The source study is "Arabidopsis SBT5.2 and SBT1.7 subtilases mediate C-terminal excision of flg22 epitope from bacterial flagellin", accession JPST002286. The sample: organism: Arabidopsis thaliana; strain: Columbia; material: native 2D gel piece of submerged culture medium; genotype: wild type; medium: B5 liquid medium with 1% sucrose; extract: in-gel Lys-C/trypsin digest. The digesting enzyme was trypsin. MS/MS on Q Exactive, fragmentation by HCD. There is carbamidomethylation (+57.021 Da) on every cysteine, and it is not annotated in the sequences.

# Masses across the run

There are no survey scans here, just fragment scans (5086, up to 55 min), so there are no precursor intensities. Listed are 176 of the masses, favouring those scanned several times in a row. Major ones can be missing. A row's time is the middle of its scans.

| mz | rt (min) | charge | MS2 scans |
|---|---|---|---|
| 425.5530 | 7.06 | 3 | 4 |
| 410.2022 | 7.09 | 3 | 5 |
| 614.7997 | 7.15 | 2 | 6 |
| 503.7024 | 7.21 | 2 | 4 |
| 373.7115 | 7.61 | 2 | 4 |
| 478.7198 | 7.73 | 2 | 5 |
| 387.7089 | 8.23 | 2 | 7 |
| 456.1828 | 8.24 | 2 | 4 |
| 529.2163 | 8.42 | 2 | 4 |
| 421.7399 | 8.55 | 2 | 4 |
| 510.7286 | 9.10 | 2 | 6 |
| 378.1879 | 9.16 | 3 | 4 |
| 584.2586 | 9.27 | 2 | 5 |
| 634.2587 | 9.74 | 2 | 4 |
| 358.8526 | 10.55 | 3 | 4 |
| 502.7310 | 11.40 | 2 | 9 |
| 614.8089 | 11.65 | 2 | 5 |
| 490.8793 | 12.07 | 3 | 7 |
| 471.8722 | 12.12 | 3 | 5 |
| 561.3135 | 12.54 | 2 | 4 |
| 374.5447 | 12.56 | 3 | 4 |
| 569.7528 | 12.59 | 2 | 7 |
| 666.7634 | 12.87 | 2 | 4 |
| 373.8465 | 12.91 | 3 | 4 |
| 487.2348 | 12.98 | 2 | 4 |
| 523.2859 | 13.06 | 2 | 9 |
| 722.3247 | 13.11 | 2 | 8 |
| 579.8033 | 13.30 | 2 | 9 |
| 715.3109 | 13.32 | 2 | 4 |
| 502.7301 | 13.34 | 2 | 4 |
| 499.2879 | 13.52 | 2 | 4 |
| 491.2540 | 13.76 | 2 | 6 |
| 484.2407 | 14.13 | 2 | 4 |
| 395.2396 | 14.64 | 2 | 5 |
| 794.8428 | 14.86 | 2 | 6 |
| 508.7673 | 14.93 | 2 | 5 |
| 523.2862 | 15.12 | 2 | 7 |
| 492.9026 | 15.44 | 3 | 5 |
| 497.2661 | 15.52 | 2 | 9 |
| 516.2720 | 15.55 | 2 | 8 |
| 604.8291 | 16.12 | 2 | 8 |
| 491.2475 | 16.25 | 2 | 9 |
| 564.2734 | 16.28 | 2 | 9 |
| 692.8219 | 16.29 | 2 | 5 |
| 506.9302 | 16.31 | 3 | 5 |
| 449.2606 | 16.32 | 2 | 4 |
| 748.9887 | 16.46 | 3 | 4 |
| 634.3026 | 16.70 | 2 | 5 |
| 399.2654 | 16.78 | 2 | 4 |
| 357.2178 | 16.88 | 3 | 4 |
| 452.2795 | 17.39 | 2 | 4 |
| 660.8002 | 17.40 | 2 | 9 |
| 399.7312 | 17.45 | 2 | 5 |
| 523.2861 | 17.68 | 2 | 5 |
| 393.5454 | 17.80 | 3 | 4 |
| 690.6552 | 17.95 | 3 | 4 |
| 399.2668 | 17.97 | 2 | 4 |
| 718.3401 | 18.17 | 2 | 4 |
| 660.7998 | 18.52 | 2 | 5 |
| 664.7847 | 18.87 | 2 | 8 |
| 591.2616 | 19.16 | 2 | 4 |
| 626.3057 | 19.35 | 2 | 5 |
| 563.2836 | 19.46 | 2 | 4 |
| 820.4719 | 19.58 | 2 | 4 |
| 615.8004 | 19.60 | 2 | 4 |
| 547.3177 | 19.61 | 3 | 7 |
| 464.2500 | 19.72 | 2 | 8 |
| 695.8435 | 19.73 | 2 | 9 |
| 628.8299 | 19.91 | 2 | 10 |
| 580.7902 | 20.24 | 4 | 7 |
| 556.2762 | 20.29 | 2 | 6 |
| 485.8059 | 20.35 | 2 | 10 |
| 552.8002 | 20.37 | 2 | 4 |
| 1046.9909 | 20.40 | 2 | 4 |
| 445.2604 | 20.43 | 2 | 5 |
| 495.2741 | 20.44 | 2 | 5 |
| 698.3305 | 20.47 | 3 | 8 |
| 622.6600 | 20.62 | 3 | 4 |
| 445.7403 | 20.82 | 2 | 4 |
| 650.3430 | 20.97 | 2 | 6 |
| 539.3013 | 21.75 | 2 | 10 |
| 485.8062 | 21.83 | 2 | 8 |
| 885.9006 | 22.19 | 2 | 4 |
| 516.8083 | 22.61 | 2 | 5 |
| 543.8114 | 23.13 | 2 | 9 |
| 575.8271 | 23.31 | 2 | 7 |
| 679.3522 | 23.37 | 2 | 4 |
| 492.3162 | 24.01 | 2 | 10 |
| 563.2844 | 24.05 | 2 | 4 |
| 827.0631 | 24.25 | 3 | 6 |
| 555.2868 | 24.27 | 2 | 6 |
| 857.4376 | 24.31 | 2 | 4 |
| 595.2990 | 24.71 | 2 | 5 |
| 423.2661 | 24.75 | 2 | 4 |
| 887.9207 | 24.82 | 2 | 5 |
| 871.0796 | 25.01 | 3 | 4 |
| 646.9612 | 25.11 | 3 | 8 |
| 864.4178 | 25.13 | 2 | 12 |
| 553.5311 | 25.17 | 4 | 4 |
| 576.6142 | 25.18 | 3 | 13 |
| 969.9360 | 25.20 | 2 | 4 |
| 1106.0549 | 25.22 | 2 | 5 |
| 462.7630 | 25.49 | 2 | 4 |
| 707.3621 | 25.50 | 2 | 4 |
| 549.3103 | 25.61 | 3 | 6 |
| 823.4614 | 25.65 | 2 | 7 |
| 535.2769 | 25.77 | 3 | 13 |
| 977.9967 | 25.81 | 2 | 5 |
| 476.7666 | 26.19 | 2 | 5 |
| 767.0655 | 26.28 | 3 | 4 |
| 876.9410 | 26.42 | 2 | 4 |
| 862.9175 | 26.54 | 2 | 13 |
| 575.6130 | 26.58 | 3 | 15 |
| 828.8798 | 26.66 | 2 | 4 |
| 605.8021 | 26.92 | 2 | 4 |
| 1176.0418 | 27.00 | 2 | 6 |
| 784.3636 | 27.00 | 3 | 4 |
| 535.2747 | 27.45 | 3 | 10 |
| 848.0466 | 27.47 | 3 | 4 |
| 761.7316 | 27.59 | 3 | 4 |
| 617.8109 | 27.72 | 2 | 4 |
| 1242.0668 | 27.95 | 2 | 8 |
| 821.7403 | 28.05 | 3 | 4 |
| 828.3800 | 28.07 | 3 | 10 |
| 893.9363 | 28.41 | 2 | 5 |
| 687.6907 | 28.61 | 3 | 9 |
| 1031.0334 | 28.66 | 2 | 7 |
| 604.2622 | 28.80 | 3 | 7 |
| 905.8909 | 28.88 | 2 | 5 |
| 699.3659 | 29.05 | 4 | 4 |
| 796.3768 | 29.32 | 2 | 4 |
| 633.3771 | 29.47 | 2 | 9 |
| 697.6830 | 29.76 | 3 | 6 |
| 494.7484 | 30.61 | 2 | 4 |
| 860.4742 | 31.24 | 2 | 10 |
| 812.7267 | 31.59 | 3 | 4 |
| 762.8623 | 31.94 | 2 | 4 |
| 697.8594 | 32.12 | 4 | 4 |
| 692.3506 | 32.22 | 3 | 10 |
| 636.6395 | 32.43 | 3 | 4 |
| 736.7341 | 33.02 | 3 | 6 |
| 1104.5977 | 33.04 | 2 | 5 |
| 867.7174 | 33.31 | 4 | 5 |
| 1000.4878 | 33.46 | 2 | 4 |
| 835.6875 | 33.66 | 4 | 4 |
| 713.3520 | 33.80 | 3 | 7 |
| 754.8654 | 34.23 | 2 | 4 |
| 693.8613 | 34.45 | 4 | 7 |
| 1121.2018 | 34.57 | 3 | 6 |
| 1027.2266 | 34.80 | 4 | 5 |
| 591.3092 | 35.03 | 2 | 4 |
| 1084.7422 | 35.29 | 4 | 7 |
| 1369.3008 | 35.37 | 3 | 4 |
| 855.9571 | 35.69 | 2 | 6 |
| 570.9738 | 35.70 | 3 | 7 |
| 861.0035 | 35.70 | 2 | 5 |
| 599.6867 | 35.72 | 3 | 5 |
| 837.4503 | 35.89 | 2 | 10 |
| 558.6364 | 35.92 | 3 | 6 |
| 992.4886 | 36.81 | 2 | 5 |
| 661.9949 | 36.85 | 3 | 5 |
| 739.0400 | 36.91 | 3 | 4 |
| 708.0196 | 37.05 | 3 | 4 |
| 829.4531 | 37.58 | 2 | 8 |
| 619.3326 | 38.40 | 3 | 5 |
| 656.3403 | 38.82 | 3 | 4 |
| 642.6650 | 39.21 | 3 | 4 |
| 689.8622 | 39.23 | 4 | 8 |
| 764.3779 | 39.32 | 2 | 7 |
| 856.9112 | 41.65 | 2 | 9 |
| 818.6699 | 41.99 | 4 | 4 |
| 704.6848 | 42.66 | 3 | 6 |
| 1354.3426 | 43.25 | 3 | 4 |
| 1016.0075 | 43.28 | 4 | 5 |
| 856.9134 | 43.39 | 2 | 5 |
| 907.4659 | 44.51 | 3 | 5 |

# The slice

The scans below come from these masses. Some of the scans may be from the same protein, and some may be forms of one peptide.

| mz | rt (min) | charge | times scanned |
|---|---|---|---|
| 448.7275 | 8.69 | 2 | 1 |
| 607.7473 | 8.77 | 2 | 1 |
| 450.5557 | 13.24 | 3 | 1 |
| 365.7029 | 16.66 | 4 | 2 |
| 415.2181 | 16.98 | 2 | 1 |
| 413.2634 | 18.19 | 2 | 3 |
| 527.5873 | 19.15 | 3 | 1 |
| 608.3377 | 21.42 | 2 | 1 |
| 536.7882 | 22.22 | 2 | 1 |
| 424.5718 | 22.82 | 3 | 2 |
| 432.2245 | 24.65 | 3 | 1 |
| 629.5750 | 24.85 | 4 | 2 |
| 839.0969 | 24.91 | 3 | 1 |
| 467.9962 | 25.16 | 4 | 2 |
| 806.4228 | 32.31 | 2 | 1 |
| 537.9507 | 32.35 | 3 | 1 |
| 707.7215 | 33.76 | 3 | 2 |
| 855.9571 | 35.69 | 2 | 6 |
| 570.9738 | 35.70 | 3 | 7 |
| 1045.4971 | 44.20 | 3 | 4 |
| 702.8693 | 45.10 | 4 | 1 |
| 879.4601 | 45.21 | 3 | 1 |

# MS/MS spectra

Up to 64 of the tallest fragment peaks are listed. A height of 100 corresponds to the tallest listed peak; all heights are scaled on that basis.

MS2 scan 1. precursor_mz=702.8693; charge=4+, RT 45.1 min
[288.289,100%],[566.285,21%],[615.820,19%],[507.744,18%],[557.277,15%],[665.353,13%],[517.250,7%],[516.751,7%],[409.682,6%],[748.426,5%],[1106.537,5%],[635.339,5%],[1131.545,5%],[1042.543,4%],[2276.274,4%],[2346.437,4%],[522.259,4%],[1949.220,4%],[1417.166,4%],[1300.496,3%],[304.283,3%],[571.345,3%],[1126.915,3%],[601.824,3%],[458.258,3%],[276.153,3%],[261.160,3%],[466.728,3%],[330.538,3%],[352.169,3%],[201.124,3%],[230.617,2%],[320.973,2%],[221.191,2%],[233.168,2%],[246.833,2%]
Likeliest peptide: RFFHDDITVVVIFIDNELLM[Oxidation]VEK
Reliability: confident
Not ruled out: none
Explained peaks: b9++ (566.285), b10++ (615.820), b8-H2O++ (507.744), b9-H2O++ (557.277), b11++ (665.353), b8++ 13C (517.250), b8++ (516.751), b6++ (409.682), y6 (748.426), y9 (1106.537), y5 (635.339), b9 (1131.545), y9-CH4SO (1042.543), y4 (522.259), y5-CH4SO (571.345), y4-CH4SO (458.258), y2 (276.153), int(IF) (261.160), b5++ (352.169), int(TV) (201.124)

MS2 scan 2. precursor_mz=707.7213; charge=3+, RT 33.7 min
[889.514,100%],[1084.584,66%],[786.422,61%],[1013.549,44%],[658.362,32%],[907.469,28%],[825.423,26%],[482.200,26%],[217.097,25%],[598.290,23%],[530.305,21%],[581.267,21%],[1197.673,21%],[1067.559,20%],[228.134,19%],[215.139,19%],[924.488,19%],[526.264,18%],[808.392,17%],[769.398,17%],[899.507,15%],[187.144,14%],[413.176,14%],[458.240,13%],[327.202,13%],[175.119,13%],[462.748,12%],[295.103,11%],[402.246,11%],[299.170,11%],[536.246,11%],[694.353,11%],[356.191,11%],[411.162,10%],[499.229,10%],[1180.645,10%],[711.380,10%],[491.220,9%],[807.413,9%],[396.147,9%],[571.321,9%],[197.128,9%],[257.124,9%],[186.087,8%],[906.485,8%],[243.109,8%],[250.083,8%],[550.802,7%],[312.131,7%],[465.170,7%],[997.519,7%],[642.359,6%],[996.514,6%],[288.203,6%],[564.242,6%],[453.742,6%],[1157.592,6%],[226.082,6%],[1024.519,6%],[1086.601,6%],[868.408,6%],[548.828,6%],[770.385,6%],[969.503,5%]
Likeliest peptide: QNANAVLNVIANLQQQNLR
Reliability: confident
Not ruled out: none
Explained peaks: y9 (1084.584), y6 (786.422), y8 (1013.549), y5 (658.362), b9-NH3 (907.469), b8 (825.423), b5-NH3 (482.200), b6 (598.290), y4 (530.305), b6-NH3 (581.267), y10 (1197.673), y9-NH3 (1067.559), int(LN) (228.134), b9 (924.488), b8-NH3 (808.392), y6-NH3 (769.398), y7 (899.507), int(VLN) (327.202), y1 (175.119), y3 (402.246), int(IAN) (299.170), b7-NH3 (694.353), int(NLQ) (356.191), b4-NH3 (411.162), b5 (499.229), y10-NH3 (1180.645), b7 (711.380), b8-H2O (807.413), int(QQ) (257.124), int(NA) (186.087), b9-H2O (906.485), b2 (243.109), y8-NH3 13C (997.519), y8-NH3 (996.514), y2 (288.203), b2-NH3 (226.082)

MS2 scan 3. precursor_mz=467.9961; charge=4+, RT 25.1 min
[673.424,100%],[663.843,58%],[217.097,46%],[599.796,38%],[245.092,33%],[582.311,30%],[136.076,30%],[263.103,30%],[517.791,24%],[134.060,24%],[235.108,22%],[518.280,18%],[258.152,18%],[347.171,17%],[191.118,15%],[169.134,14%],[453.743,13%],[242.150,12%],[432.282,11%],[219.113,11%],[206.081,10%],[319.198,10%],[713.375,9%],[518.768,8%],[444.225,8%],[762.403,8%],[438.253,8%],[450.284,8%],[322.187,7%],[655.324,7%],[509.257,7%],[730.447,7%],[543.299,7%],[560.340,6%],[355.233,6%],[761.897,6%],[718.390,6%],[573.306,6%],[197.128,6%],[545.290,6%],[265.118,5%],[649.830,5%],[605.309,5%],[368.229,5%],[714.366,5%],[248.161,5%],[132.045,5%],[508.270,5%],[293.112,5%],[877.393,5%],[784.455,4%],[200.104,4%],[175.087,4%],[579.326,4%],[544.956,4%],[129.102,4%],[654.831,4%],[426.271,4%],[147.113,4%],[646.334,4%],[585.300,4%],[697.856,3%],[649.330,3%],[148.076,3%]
Likeliest peptide: FAQPVYEAIRDEFRK
Reliability: confident
Not ruled out: none
Explained peaks: y10++ (663.843), y9++ (582.311), immonium Y (136.076), y8++ (517.791), b3 (347.171), a2 (191.118), b2 (219.113), y11++ (713.375), b4 (444.225), y12++ 13C (762.403), y3 (450.284), y10-NH3++ (655.324), b5 (543.299), y12++ (761.897), y9-H2O++ (573.306), y12+++ (508.270), y4 (579.326), y1-H2O (129.102), y10-H2O++ (654.831), y1 (147.113)

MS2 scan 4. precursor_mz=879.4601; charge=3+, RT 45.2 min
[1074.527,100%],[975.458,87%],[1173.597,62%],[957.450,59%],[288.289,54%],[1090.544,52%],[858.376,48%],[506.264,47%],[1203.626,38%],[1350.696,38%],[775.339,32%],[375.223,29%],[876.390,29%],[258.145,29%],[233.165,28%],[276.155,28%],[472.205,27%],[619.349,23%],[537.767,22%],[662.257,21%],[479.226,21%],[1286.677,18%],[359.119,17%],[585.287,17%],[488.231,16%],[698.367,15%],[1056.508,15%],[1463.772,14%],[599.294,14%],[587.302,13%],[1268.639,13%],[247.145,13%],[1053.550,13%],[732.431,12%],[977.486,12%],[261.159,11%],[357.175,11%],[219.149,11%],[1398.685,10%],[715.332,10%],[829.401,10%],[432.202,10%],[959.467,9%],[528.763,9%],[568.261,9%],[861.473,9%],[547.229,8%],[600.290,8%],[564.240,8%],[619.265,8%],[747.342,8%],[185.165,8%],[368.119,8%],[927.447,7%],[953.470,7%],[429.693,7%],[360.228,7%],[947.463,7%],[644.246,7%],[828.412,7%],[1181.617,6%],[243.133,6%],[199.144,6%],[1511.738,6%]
Likeliest peptide: FFHDDITVVVIFIDNELLMVEK
Reliability: confident
Not ruled out: none
Explained peaks: b9 (1074.527), b8 (975.458), b10 (1173.597), b8-H2O (957.450), y9 (1090.544), b7-H2O (858.376), y4 (506.264), y10 (1203.626), y11 (1350.696), b6 (775.339), y3 (375.223), b7 (876.390), y2-H2O (258.145), int(IF-CO) (233.165), y2 (276.155), int(IDNE) (472.205), y5 (619.349), b9++ (537.767), b5 (662.257), b8-H2O++ (479.226), b11 (1286.677), int(DNE) (359.119), b8++ (488.231), b9-H2O (1056.508), y12 (1463.772), b10++ (587.302), y6 (732.431), int(IF) (261.159), int(NEL) (357.175), b3 (432.202), b9-H2O++ (528.763), y7 (861.473), b4 (547.229), a6 (747.342), int(HDD) (368.119), b7-H2O++ (429.693), a8 (947.463), b5-H2O (644.246), int(EL) (243.133), int(VV) (199.144)
Further peaks fit a co-eluting peptide: FVLESQGNAIVGFYGR (2+, m/z 878.95): b2 (247.145), b3 (360.228), y5 (599.294), y10 (1053.550), y12 (1268.639)

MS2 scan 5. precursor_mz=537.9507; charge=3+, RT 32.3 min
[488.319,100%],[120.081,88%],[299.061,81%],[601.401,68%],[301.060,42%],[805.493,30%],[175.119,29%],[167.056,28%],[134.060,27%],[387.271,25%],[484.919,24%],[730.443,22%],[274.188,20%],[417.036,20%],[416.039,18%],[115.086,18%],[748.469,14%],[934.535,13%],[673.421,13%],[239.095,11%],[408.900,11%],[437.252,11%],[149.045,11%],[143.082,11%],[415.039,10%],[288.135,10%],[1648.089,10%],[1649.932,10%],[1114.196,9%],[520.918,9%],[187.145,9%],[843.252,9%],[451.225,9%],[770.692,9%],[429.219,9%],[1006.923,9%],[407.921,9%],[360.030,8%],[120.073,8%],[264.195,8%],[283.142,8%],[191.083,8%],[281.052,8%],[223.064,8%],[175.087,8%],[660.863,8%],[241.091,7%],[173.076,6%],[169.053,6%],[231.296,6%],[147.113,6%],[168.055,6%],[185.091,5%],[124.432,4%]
Likeliest peptide: AAFSATEEGFLTLVR
Reliability: confident
Not ruled out: none
Explained peaks: y4 (488.319), immonium F (120.081), y5 (601.401), y7 (805.493), y1 (175.119), y3 (387.271), y2 (274.188), a2 (115.086), y6 (748.469), y8 (934.535), b2 (143.082)

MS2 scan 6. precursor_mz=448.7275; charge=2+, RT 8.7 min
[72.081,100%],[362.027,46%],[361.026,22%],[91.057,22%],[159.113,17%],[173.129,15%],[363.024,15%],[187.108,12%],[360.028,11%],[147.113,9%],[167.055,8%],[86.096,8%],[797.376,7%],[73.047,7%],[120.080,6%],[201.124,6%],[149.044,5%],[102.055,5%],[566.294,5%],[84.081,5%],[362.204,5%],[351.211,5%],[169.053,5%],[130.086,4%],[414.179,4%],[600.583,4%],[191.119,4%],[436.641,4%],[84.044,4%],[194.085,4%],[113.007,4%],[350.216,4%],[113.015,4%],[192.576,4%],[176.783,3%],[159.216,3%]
Likeliest peptide: VSGSGFQSK
Reliability: confident
Not ruled out: none
Explained peaks: immonium V (72.081), a2 (159.113), b2 (187.108), y1 (147.113), y8 (797.376), immonium F (120.080), y5 (566.294), immonium K-NH3 (84.081), y3 (362.204), y1-NH3 (130.086), immonium Q-NH3 (84.044)

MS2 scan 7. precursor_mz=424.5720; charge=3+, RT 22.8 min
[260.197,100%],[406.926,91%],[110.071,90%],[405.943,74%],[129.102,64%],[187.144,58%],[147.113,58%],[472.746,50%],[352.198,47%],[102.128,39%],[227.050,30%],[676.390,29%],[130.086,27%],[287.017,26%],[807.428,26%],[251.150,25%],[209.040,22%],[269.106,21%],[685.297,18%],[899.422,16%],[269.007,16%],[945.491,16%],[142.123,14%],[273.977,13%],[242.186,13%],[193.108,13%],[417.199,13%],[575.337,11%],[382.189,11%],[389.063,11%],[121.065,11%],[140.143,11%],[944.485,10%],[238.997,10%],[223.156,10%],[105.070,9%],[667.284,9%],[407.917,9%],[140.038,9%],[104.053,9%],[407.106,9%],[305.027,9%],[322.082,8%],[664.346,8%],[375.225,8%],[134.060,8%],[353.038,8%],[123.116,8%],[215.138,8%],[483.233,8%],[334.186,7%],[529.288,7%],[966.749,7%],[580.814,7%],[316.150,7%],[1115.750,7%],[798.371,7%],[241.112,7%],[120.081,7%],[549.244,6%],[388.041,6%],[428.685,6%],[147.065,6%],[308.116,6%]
Likeliest peptide: ITLHMTSLDLK
Reliability: confident
Not ruled out: none
Explained peaks: y2 (260.197), immonium H (110.071), y1-H2O (129.102), a2 (187.144), y1 (147.113), y8++ (472.746), int(TLH) (352.198), y6 (676.390), y1-NH3 (130.086), y7 (807.428), y2-H2O (242.186), int(TSLD) (417.199), y5 (575.337), int(LHM) (382.189), y8 (944.485), immonium M (104.053), y3 (375.225), b2 (215.138), int(TLH-H2O) (334.186), y9++ (529.288), int(SLD) (316.150)

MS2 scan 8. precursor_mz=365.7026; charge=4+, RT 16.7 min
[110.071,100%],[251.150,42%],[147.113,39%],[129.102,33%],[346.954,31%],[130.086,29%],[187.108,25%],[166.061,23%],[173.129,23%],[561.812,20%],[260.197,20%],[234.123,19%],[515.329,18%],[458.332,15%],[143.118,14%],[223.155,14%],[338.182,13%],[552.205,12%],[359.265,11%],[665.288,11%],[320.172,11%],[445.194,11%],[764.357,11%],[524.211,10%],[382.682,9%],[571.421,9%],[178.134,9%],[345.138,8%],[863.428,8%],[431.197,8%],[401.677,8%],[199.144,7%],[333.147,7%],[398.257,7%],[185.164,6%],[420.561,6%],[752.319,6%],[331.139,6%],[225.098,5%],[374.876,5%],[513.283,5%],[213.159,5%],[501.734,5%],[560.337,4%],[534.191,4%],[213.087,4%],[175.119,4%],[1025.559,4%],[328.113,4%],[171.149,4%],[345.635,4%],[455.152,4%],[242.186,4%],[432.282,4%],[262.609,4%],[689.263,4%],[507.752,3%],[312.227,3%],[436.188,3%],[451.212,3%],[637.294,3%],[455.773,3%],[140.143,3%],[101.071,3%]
Likeliest peptide: SLHPDDSHIVVLK
Reliability: confident
Not ruled out: none
Explained peaks: immonium H (110.071), int(LH) (251.150), y1 (147.113), y1-H2O (129.102), y1-NH3 (130.086), a2 (173.129), y10++ (561.812), y2 (260.197), y4 (458.332), int(LH-CO) (223.155), b3 (338.182), int(PDDSH) (552.205), y3 (359.265), b6 (665.288), b3-H2O (320.172), b8++ (445.194), y5 (571.421), int(VV) (199.144), b6++ (333.147), y7++ (398.257), int(IV-CO) (185.164), y11+++ (420.561), b7 (752.319), int(SH) (225.098), y10+++ (374.876), y9++ (513.283), int(IV) (213.159), b9++ (501.734), int(PD) (213.087), y9 (1025.559), int(PDD) (328.113), int(VV-CO) (171.149), int(DDSH) (455.152), y2-H2O (242.186), int(IVV) (312.227), b8-H2O++ (436.188), a6 (637.294), y8++ (455.773)

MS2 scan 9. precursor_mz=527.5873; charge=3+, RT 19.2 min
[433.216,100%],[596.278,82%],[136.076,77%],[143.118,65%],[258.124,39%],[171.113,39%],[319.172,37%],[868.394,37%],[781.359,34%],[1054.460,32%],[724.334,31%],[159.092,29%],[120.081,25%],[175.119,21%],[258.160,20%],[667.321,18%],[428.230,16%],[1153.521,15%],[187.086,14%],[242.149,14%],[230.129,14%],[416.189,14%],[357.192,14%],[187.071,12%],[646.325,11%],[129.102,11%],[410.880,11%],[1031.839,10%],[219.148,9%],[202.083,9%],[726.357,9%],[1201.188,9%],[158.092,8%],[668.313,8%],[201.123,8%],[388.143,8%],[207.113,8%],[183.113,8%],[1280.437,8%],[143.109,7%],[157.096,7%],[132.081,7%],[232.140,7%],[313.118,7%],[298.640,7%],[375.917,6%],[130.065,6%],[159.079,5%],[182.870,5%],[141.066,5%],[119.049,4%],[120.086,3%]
Likeliest peptide: AVAWVGESGGAYNSGR
Reliability: confident
Not ruled out: none
Explained peaks: y4 (433.216), y5 (596.278), immonium Y (136.076), a2 (143.118), int(AW) (258.124), b2 (171.113), y3 (319.172), y9 (868.394), y8 (781.359), y11 (1054.460), y7 (724.334), immonium W (159.092), y1 (175.119), y6 (667.321), b4 (428.230), y12 (1153.521), b3 (242.149), int(AW-CO) (230.129), y4-NH3 (416.189), int(VAW) (357.192), int(GE) (187.071), int(VG-CO) (129.102), int(NS) (202.083), y1-NH3 (158.092), int(VG) (157.096), y2 (232.140), y5++ (298.640)

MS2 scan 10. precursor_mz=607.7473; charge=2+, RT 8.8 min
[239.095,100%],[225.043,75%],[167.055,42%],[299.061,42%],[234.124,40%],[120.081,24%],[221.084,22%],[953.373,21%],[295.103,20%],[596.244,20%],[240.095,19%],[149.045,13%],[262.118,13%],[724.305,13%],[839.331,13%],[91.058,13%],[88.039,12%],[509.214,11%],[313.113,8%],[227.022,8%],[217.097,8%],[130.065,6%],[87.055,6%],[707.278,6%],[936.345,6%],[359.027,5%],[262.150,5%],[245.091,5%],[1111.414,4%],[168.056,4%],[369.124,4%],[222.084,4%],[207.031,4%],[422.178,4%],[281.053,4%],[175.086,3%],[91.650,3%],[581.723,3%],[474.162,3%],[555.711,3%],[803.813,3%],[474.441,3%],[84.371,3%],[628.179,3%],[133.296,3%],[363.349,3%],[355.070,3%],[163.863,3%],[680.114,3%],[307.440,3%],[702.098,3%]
Likeliest peptide: NFNDQSSCSR
Reliability: confident
Not ruled out: none
Explained peaks: a2 (234.124), immonium F (120.081), y8 (953.373), y5 (596.244), b2 (262.118), y6 (724.305), y7 (839.331), immonium D (88.039), y4 (509.214), a1 (87.055), y6-NH3 (707.278), y8-NH3 (936.345), y2 (262.150), b2-NH3 (245.091), y3 (422.178), b4-NH3 (474.162)

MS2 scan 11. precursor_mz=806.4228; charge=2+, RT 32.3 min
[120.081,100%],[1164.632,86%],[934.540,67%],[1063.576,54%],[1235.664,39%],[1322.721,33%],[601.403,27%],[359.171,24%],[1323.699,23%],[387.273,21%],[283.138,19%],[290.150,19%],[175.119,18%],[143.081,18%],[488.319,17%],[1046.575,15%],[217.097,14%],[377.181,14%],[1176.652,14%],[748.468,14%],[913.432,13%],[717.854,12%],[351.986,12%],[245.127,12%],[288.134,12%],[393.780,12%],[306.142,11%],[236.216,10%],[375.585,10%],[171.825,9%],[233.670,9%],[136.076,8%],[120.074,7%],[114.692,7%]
Same neutral mass as scan 5, at another charge and at about the same time. The peaks in common include that scan's b2, y1, y3, y4, y5, y6 and y8.
Likeliest peptide: AAFSATEEGFLTLVR
Reliability: confident
Not ruled out: none
Explained peaks: immonium F (120.081), y10 (1164.632), y8 (934.540), y9 (1063.576), y11 (1235.664), y5 (601.403), b4-H2O (359.171), y3 (387.273), b3 (290.150), y1 (175.119), b2 (143.081), y4 (488.319), b4 (377.181), y6 (748.468), int(AFS-H2O) (288.134), int(AFS) (306.142)

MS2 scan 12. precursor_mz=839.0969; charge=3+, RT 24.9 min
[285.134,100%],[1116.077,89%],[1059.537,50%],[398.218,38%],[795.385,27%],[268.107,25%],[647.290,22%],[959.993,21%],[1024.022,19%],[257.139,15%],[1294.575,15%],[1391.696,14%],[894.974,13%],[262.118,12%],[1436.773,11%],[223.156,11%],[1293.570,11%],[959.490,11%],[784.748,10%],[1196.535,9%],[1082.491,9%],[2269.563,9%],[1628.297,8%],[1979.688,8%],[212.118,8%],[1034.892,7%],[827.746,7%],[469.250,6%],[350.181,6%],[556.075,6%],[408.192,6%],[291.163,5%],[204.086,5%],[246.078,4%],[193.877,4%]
Likeliest peptide: FHLAEELQRPVLSAEPCVYTR
Reliability: fairly confident
Not ruled out: none
Explained peaks: b2 (285.134), y19++ (1116.077), y18++ (1059.537), b3 (398.218), y6 (795.385), y16++ 13C (959.993), y17++ (1024.022), a2 (257.139), y12 (1391.696), y15++ (894.974), y16++ (959.490), y9 (1082.491), b4 (469.250)

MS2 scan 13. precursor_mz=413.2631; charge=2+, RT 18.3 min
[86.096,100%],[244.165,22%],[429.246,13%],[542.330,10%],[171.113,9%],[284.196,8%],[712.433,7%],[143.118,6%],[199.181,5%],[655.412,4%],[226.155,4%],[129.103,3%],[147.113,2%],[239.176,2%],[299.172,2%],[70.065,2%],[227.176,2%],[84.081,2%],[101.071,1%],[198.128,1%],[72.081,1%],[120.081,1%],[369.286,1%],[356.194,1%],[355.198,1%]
Likeliest peptide: LGLLGQPK
Reliability: confident
Not ruled out: none
Explained peaks: immonium L/I (86.096), y2 (244.165), y4 (429.246), y5 (542.330), b2 (171.113), b3 (284.196), y7 (712.433), a2 (143.118), int(LL-CO) (199.181), y6 (655.412), y2-H2O (226.155), y1-H2O (129.103), y1 (147.113), int(LGQ) (299.172), immonium P (70.065), int(LL) (227.176), immonium K-NH3 (84.081), immonium Q (101.071), y3-NH3 (355.198)

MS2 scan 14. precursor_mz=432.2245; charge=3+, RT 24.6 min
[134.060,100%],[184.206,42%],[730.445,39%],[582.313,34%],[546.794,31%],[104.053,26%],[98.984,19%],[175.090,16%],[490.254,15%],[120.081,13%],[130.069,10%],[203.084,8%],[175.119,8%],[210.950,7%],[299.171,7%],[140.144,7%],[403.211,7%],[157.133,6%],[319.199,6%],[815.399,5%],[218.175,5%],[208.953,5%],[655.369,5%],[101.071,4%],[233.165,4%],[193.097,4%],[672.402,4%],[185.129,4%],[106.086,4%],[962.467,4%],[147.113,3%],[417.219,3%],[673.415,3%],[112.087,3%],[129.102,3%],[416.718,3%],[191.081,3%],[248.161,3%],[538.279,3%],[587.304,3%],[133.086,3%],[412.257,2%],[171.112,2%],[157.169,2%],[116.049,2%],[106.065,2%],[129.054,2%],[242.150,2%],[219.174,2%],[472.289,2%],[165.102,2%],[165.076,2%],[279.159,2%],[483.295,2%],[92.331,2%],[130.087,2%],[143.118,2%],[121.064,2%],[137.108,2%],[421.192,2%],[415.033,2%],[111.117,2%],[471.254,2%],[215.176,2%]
Likeliest peptide: MALFCLRPMR
Reliability: confident
Not ruled out: none
Explained peaks: y9++ (582.313), y8++ (546.794), immonium M (104.053), a2 (175.090), y7++ (490.254), immonium F (120.081), b2 (203.084), y1 (175.119), y3 (403.211), y6-NH3 (815.399), y5-NH3 (655.369), y5 (672.402), y7-NH3 (962.467), y6++ 13C (417.219), immonium R-NH3 (112.087), y6++ (416.718), y8-NH3++ (538.279), int(LFC) (421.192)

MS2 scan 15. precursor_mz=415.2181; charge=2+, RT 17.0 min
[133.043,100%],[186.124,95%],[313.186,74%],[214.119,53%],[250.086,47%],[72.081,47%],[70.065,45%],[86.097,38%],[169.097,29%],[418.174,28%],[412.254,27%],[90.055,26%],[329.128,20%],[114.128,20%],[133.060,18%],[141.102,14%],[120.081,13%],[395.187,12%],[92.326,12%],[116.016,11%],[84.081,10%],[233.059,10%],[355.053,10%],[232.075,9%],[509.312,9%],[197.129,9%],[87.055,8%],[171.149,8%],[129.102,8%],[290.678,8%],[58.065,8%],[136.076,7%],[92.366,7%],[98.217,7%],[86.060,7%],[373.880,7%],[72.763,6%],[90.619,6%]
Likeliest peptide: NVVVPACA
Reliability: fairly confident
Not ruled out: none
Explained peaks: immonium C(cam) (133.043), a2 (186.124), b3 (313.186), b2 (214.119), y2 (250.086), immonium V (72.081), immonium P (70.065), int(PA) (169.097), y4 (418.174), b4 (412.254), y1 (90.055), int(PAC) (329.128), int(PA-CO) (141.102), y2-H2O (232.075), b5 (509.312), int(VP) (197.129), a1 (87.055)

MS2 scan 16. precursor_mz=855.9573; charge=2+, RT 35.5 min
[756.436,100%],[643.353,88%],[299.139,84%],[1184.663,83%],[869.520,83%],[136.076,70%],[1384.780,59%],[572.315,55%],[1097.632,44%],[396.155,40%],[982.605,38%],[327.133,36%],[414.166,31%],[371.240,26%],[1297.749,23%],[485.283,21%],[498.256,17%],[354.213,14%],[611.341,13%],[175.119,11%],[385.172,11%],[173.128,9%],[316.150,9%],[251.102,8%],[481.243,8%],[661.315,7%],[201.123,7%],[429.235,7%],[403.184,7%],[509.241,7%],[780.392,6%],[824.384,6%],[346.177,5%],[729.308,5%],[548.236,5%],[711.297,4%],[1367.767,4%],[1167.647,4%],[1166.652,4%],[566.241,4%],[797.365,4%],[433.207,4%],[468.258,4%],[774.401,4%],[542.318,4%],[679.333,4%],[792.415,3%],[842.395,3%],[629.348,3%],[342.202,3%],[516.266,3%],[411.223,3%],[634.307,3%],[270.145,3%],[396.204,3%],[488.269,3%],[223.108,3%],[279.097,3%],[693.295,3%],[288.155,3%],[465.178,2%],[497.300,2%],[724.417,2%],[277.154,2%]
Likeliest peptide: YYSLSDLLLASNPVR
Reliability: confident
Not ruled out: none
Explained peaks: y7 (756.436), y6 (643.353), a2 (299.139), y11 (1184.663), y8 (869.520), immonium Y (136.076), y13 (1384.780), y5 (572.315), y10 (1097.632), b3-H2O (396.155), y9 (982.605), b2 (327.133), b3 (414.166), y3 (371.240), y12 (1297.749), y4 (485.283), y3-NH3 (354.213), y1 (175.119), int(SL-CO) (173.128), int(LSD) (316.150), int(YS) (251.102), int(SL) (201.123), int(LSDL) (429.235), int(SLSD) (403.184), b4-H2O (509.241), b7-H2O (824.384), b6 (729.308), b6-H2O (711.297), y11-NH3 (1167.647), y11-H2O (1166.652), y4-NH3 (468.258), b7 (842.395), int(DLL) (342.202), int(SLS-H2O) (270.145), int(YS-CO) (223.108), int(SLS) (288.155)

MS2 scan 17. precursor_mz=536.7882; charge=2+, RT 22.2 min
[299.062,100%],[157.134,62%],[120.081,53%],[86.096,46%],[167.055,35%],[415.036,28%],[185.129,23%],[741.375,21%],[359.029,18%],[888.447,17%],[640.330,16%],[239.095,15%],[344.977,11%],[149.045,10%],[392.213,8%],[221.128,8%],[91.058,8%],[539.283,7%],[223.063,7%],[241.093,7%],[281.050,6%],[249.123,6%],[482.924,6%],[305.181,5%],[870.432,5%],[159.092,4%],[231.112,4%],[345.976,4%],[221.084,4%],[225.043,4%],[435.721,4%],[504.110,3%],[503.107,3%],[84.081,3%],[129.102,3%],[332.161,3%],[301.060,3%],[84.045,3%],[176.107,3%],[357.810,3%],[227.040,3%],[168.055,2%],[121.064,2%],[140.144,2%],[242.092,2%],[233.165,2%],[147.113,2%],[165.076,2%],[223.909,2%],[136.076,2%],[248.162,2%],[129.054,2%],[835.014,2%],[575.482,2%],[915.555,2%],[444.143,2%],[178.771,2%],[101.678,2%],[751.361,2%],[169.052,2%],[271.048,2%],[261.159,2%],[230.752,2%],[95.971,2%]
Likeliest peptide: ALFTTFSGTK
Reliability: confident
Not ruled out: none
Explained peaks: a2 (157.134), immonium F (120.081), immonium L/I (86.096), b2 (185.129), y7 (741.375), y8 (888.447), y6 (640.330), y4 (392.213), int(FT-CO) (221.128), y5 (539.283), int(FT) (249.123), y3 (305.181), y8-H2O (870.432), int(FT-H2O) (231.112), y8-H2O++ (435.721), immonium K-NH3 (84.081), y1-H2O (129.102), int(LF-CO) (233.165), y1 (147.113), y2 (248.162), int(LF) (261.159)

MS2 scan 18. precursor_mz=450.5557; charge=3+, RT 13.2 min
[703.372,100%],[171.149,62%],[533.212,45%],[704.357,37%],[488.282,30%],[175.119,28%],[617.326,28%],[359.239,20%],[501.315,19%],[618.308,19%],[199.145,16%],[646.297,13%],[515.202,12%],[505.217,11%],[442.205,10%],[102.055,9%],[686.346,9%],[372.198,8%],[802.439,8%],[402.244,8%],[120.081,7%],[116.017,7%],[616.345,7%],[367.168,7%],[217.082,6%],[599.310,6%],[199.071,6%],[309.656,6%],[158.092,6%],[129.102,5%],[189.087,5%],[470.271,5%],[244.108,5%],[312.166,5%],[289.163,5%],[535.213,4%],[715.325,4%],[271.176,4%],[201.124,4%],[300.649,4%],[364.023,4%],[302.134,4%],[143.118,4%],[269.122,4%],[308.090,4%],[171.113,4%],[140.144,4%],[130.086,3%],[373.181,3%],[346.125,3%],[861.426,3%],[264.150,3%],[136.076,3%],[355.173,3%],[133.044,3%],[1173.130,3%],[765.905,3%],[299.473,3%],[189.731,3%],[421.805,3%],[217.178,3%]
Likeliest peptide: ERSCISEEALR
Reliability: confident
Not ruled out: none
Explained peaks: b4 (533.212), y6 (704.357), y4 (488.282), y1 (175.119), y5 (617.326), y3 (359.239), b5 (646.297), b4-H2O (515.202), a4 (505.217), a1 (102.055), y6-H2O (686.346), b6++ (367.168), int(SE) (217.082), y5-H2O (599.310), int(SE-H2O) (199.071), y1-NH3 (158.092), int(SE-CO) (189.087), y4-H2O (470.271), b6-H2O (715.325), y2-NH3 (271.176), int(IS) (201.124), y5-NH3++ (300.649), b2-NH3 (269.122), b3 (373.181), int(SEE) (346.125), b3-H2O (355.173), immonium C(cam) (133.044)

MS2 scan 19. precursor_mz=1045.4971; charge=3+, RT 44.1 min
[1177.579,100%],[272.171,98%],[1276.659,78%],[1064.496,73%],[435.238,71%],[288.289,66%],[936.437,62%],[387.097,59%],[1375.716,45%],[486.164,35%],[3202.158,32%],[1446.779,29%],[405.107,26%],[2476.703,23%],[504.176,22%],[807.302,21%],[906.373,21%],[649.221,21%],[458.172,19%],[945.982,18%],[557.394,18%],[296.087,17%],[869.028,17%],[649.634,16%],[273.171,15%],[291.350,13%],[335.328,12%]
Likeliest peptide: ECDVYGTVDFIFGNAAVVLQNCNLYPR
Reliability: fairly confident
Not ruled out: none
Explained peaks: y9 (1177.579), y2 (272.171), y10 (1276.659), y8 (1064.496), y3 (435.238), y7 (936.437), b3-H2O (387.097), y11 (1375.716), b4-H2O (486.164), b3 (405.107), b4 (504.176), b7-H2O (807.302), b8-H2O (906.373)

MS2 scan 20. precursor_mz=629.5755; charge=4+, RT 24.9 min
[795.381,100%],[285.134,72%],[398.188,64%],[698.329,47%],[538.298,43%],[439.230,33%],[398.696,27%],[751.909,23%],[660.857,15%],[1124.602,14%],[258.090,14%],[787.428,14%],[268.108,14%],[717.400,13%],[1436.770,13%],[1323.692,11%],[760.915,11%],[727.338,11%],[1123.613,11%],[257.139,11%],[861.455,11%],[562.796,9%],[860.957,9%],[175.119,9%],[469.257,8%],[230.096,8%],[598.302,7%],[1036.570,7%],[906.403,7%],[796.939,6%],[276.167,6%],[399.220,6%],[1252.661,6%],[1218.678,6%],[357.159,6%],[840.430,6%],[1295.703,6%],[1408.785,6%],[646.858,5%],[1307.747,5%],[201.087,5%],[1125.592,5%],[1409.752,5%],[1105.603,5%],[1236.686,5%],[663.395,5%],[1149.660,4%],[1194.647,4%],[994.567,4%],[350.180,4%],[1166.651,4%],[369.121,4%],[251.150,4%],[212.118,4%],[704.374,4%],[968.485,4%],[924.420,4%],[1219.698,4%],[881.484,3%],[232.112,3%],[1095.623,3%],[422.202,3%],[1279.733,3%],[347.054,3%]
The same neutral mass as scan 12, in a different charge state and at about the same time. The peaks in common include scan 12's b2, b4 and y6.
Likeliest peptide: FHLAEELQRPVLSAEPCVYTR
Reliability: confident
Not ruled out: none
Explained peaks: y6 (795.381), b2 (285.134), y5 (698.329), y4 (538.298), y3 (439.230), b13-H2O++ (751.909), b11++ (660.857), int(PC) (258.090), b14-H2O++ (787.428), b12++ (717.400), b13++ (760.915), b6 (727.338), a2 (257.139), b15++ 13C (861.455), b9++ (562.796), b15++ (860.957), y1 (175.119), b4 (469.257), int(PC-CO) (230.096), b5 (598.302), y2 (276.167), int(PCV) (357.159), b7 (840.430), int(AE) (201.087), int(HL) (251.150), b8 (968.485), y7 (924.420), y3-NH3 (422.202)

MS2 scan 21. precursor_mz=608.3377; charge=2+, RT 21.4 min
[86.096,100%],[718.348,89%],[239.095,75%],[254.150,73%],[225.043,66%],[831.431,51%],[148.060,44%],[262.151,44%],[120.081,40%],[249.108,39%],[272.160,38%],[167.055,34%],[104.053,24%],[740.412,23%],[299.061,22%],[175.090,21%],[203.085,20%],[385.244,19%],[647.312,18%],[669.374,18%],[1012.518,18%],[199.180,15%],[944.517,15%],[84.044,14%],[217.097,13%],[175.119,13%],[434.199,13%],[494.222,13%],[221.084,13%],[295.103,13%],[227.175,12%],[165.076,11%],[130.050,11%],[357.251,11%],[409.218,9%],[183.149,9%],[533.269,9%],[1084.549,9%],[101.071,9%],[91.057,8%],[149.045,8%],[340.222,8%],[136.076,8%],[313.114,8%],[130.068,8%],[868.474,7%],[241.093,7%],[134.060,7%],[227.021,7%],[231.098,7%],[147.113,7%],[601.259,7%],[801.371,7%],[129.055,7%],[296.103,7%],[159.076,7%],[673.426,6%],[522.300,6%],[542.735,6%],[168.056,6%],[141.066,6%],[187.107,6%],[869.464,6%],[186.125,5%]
Likeliest peptide: GTLLIANVGDSR
Reliability: confident
Not ruled out: none
Explained peaks: immonium L/I (86.096), y7 (718.348), b3-H2O (254.150), y8 (831.431), y2 (262.151), b3 (272.160), b4 (385.244), y6 (647.312), y9 (944.517), y1 (175.119), y4 (434.199), a4 (357.251), y5 (533.269), b2 (159.076), b2-H2O (141.066)
Further peaks fit a co-eluting peptide: MAGSQAFLAYR (2+, m/z 607.80): b2 (203.085), y3 (409.218), y4 (522.300), y5 (669.374), y6 (740.412), y9 (1012.518)

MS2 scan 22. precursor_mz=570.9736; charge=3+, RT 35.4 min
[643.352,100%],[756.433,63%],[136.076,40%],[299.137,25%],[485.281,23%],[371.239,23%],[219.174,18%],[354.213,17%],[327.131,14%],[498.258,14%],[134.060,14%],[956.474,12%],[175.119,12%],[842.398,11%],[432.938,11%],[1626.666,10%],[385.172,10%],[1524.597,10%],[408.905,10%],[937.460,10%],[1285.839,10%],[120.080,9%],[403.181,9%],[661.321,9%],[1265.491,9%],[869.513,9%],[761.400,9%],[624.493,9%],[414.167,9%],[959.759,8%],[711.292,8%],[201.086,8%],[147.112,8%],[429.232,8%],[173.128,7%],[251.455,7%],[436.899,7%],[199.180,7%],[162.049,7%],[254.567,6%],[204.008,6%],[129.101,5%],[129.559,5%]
Same neutral mass as scan 16, at another charge and at about the same time. Shared peaks include that scan's b3, b7, y1, y3, y4, y6, y7 and y8.
Likeliest peptide: YYSLSDLLLASNPVR
Reliability: confident
Not ruled out: none
Explained peaks: y6 (643.352), y7 (756.433), immonium Y (136.076), a2 (299.137), y4 (485.281), y3 (371.239), y3-NH3 (354.213), b2 (327.131), y1 (175.119), b7 (842.398), b8-H2O (937.460), int(SLSD) (403.181), y8 (869.513), b3 (414.167), b6-H2O (711.292), int(LSDL) (429.232)

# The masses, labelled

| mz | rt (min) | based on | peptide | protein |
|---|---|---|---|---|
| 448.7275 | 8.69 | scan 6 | VSGSGFQSK | XTH14 |
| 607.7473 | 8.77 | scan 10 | NFNDQSSCSR | XTH14 |
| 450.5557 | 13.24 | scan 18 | ERSCISEEALR | PP2C68 |
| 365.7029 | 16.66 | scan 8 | SLHPDDSHIVVLK | PP2C68 (or a close relative) |
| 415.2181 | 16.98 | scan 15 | NVVVPACA | At5g34940 |
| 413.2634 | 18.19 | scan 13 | LGLLGQPK | AED3 |
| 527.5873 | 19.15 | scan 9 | AVAWVGESGGAYNSGR | At5g34940 |
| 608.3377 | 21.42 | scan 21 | GTLLIANVGDSR | PP2C68 |
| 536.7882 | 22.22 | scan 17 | ALFTTFSGTK | At5g34940 |
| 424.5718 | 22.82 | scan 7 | ITLHMTSLDLK | AED3 |
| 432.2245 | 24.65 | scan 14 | MALFCLRPMR | PP2C68 |
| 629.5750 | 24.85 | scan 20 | FHLAEELQRPVLSAEPCVYTR | PP2C68 |
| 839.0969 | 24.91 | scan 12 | FHLAEELQRPVLSAEPCVYTR | PP2C68 |
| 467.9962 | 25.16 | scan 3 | FAQPVYEAIRDEFRK | AED3 |
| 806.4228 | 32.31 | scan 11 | AAFSATEEGFLTLVR | PP2C68 |
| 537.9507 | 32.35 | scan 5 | AAFSATEEGFLTLVR | PP2C68 |
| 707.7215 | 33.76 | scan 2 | QNANAVLNVIANLQQQNLR | AED3 |
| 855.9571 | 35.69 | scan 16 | YYSLSDLLLASNPVR | FLA6 |
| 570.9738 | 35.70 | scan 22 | YYSLSDLLLASNPVR | FLA6 |
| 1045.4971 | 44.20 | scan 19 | ECDVYGTVDFIFGNAAVVLQNCNLYPR | PME20 |
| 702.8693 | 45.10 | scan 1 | RFFHDDITVVVIFIDNELLM[Oxidation]VEK | PP2C68 |
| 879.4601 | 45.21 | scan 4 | FFHDDITVVVIFIDNELLMVEK | PP2C68 |

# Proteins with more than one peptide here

- Scans 1, 4, 5, 8, 11, 12, 14, 18, 20 and 21: 8 peptides of Probable protein phosphatase 2C 68 (PP2C68, Q84JD5, Arabidopsis thaliana). These scans cover residues 8-17, 112-137, 161-172, 210-222, 257-277 and 346-368 of its 393 residues. 1 of the peptides could also come from a close relative.
- Scans 2, 3, 7 and 13: 4 peptides of Aspartyl protease AED3 (AED3, O04496, Arabidopsis thaliana). These scans cover residues 270-277, 336-350, 378-388 and 413-431 of its 449 residues.
- Scans 6 and 10: 2 peptides of Xyloglucan endotransglucosylase/hydrolase protein 14 (XTH14, Q9ZSU4, Arabidopsis thaliana). These scans cover residues 59-67 and 220-229 of its 287 residues.
- Scans 9, 15 and 17: 3 peptides of Heparanase-like protein 3 (At5g34940, Q9FZP1, Arabidopsis thaliana). These scans cover residues 313-328, 394-403 and 529-536 of its 536 residues.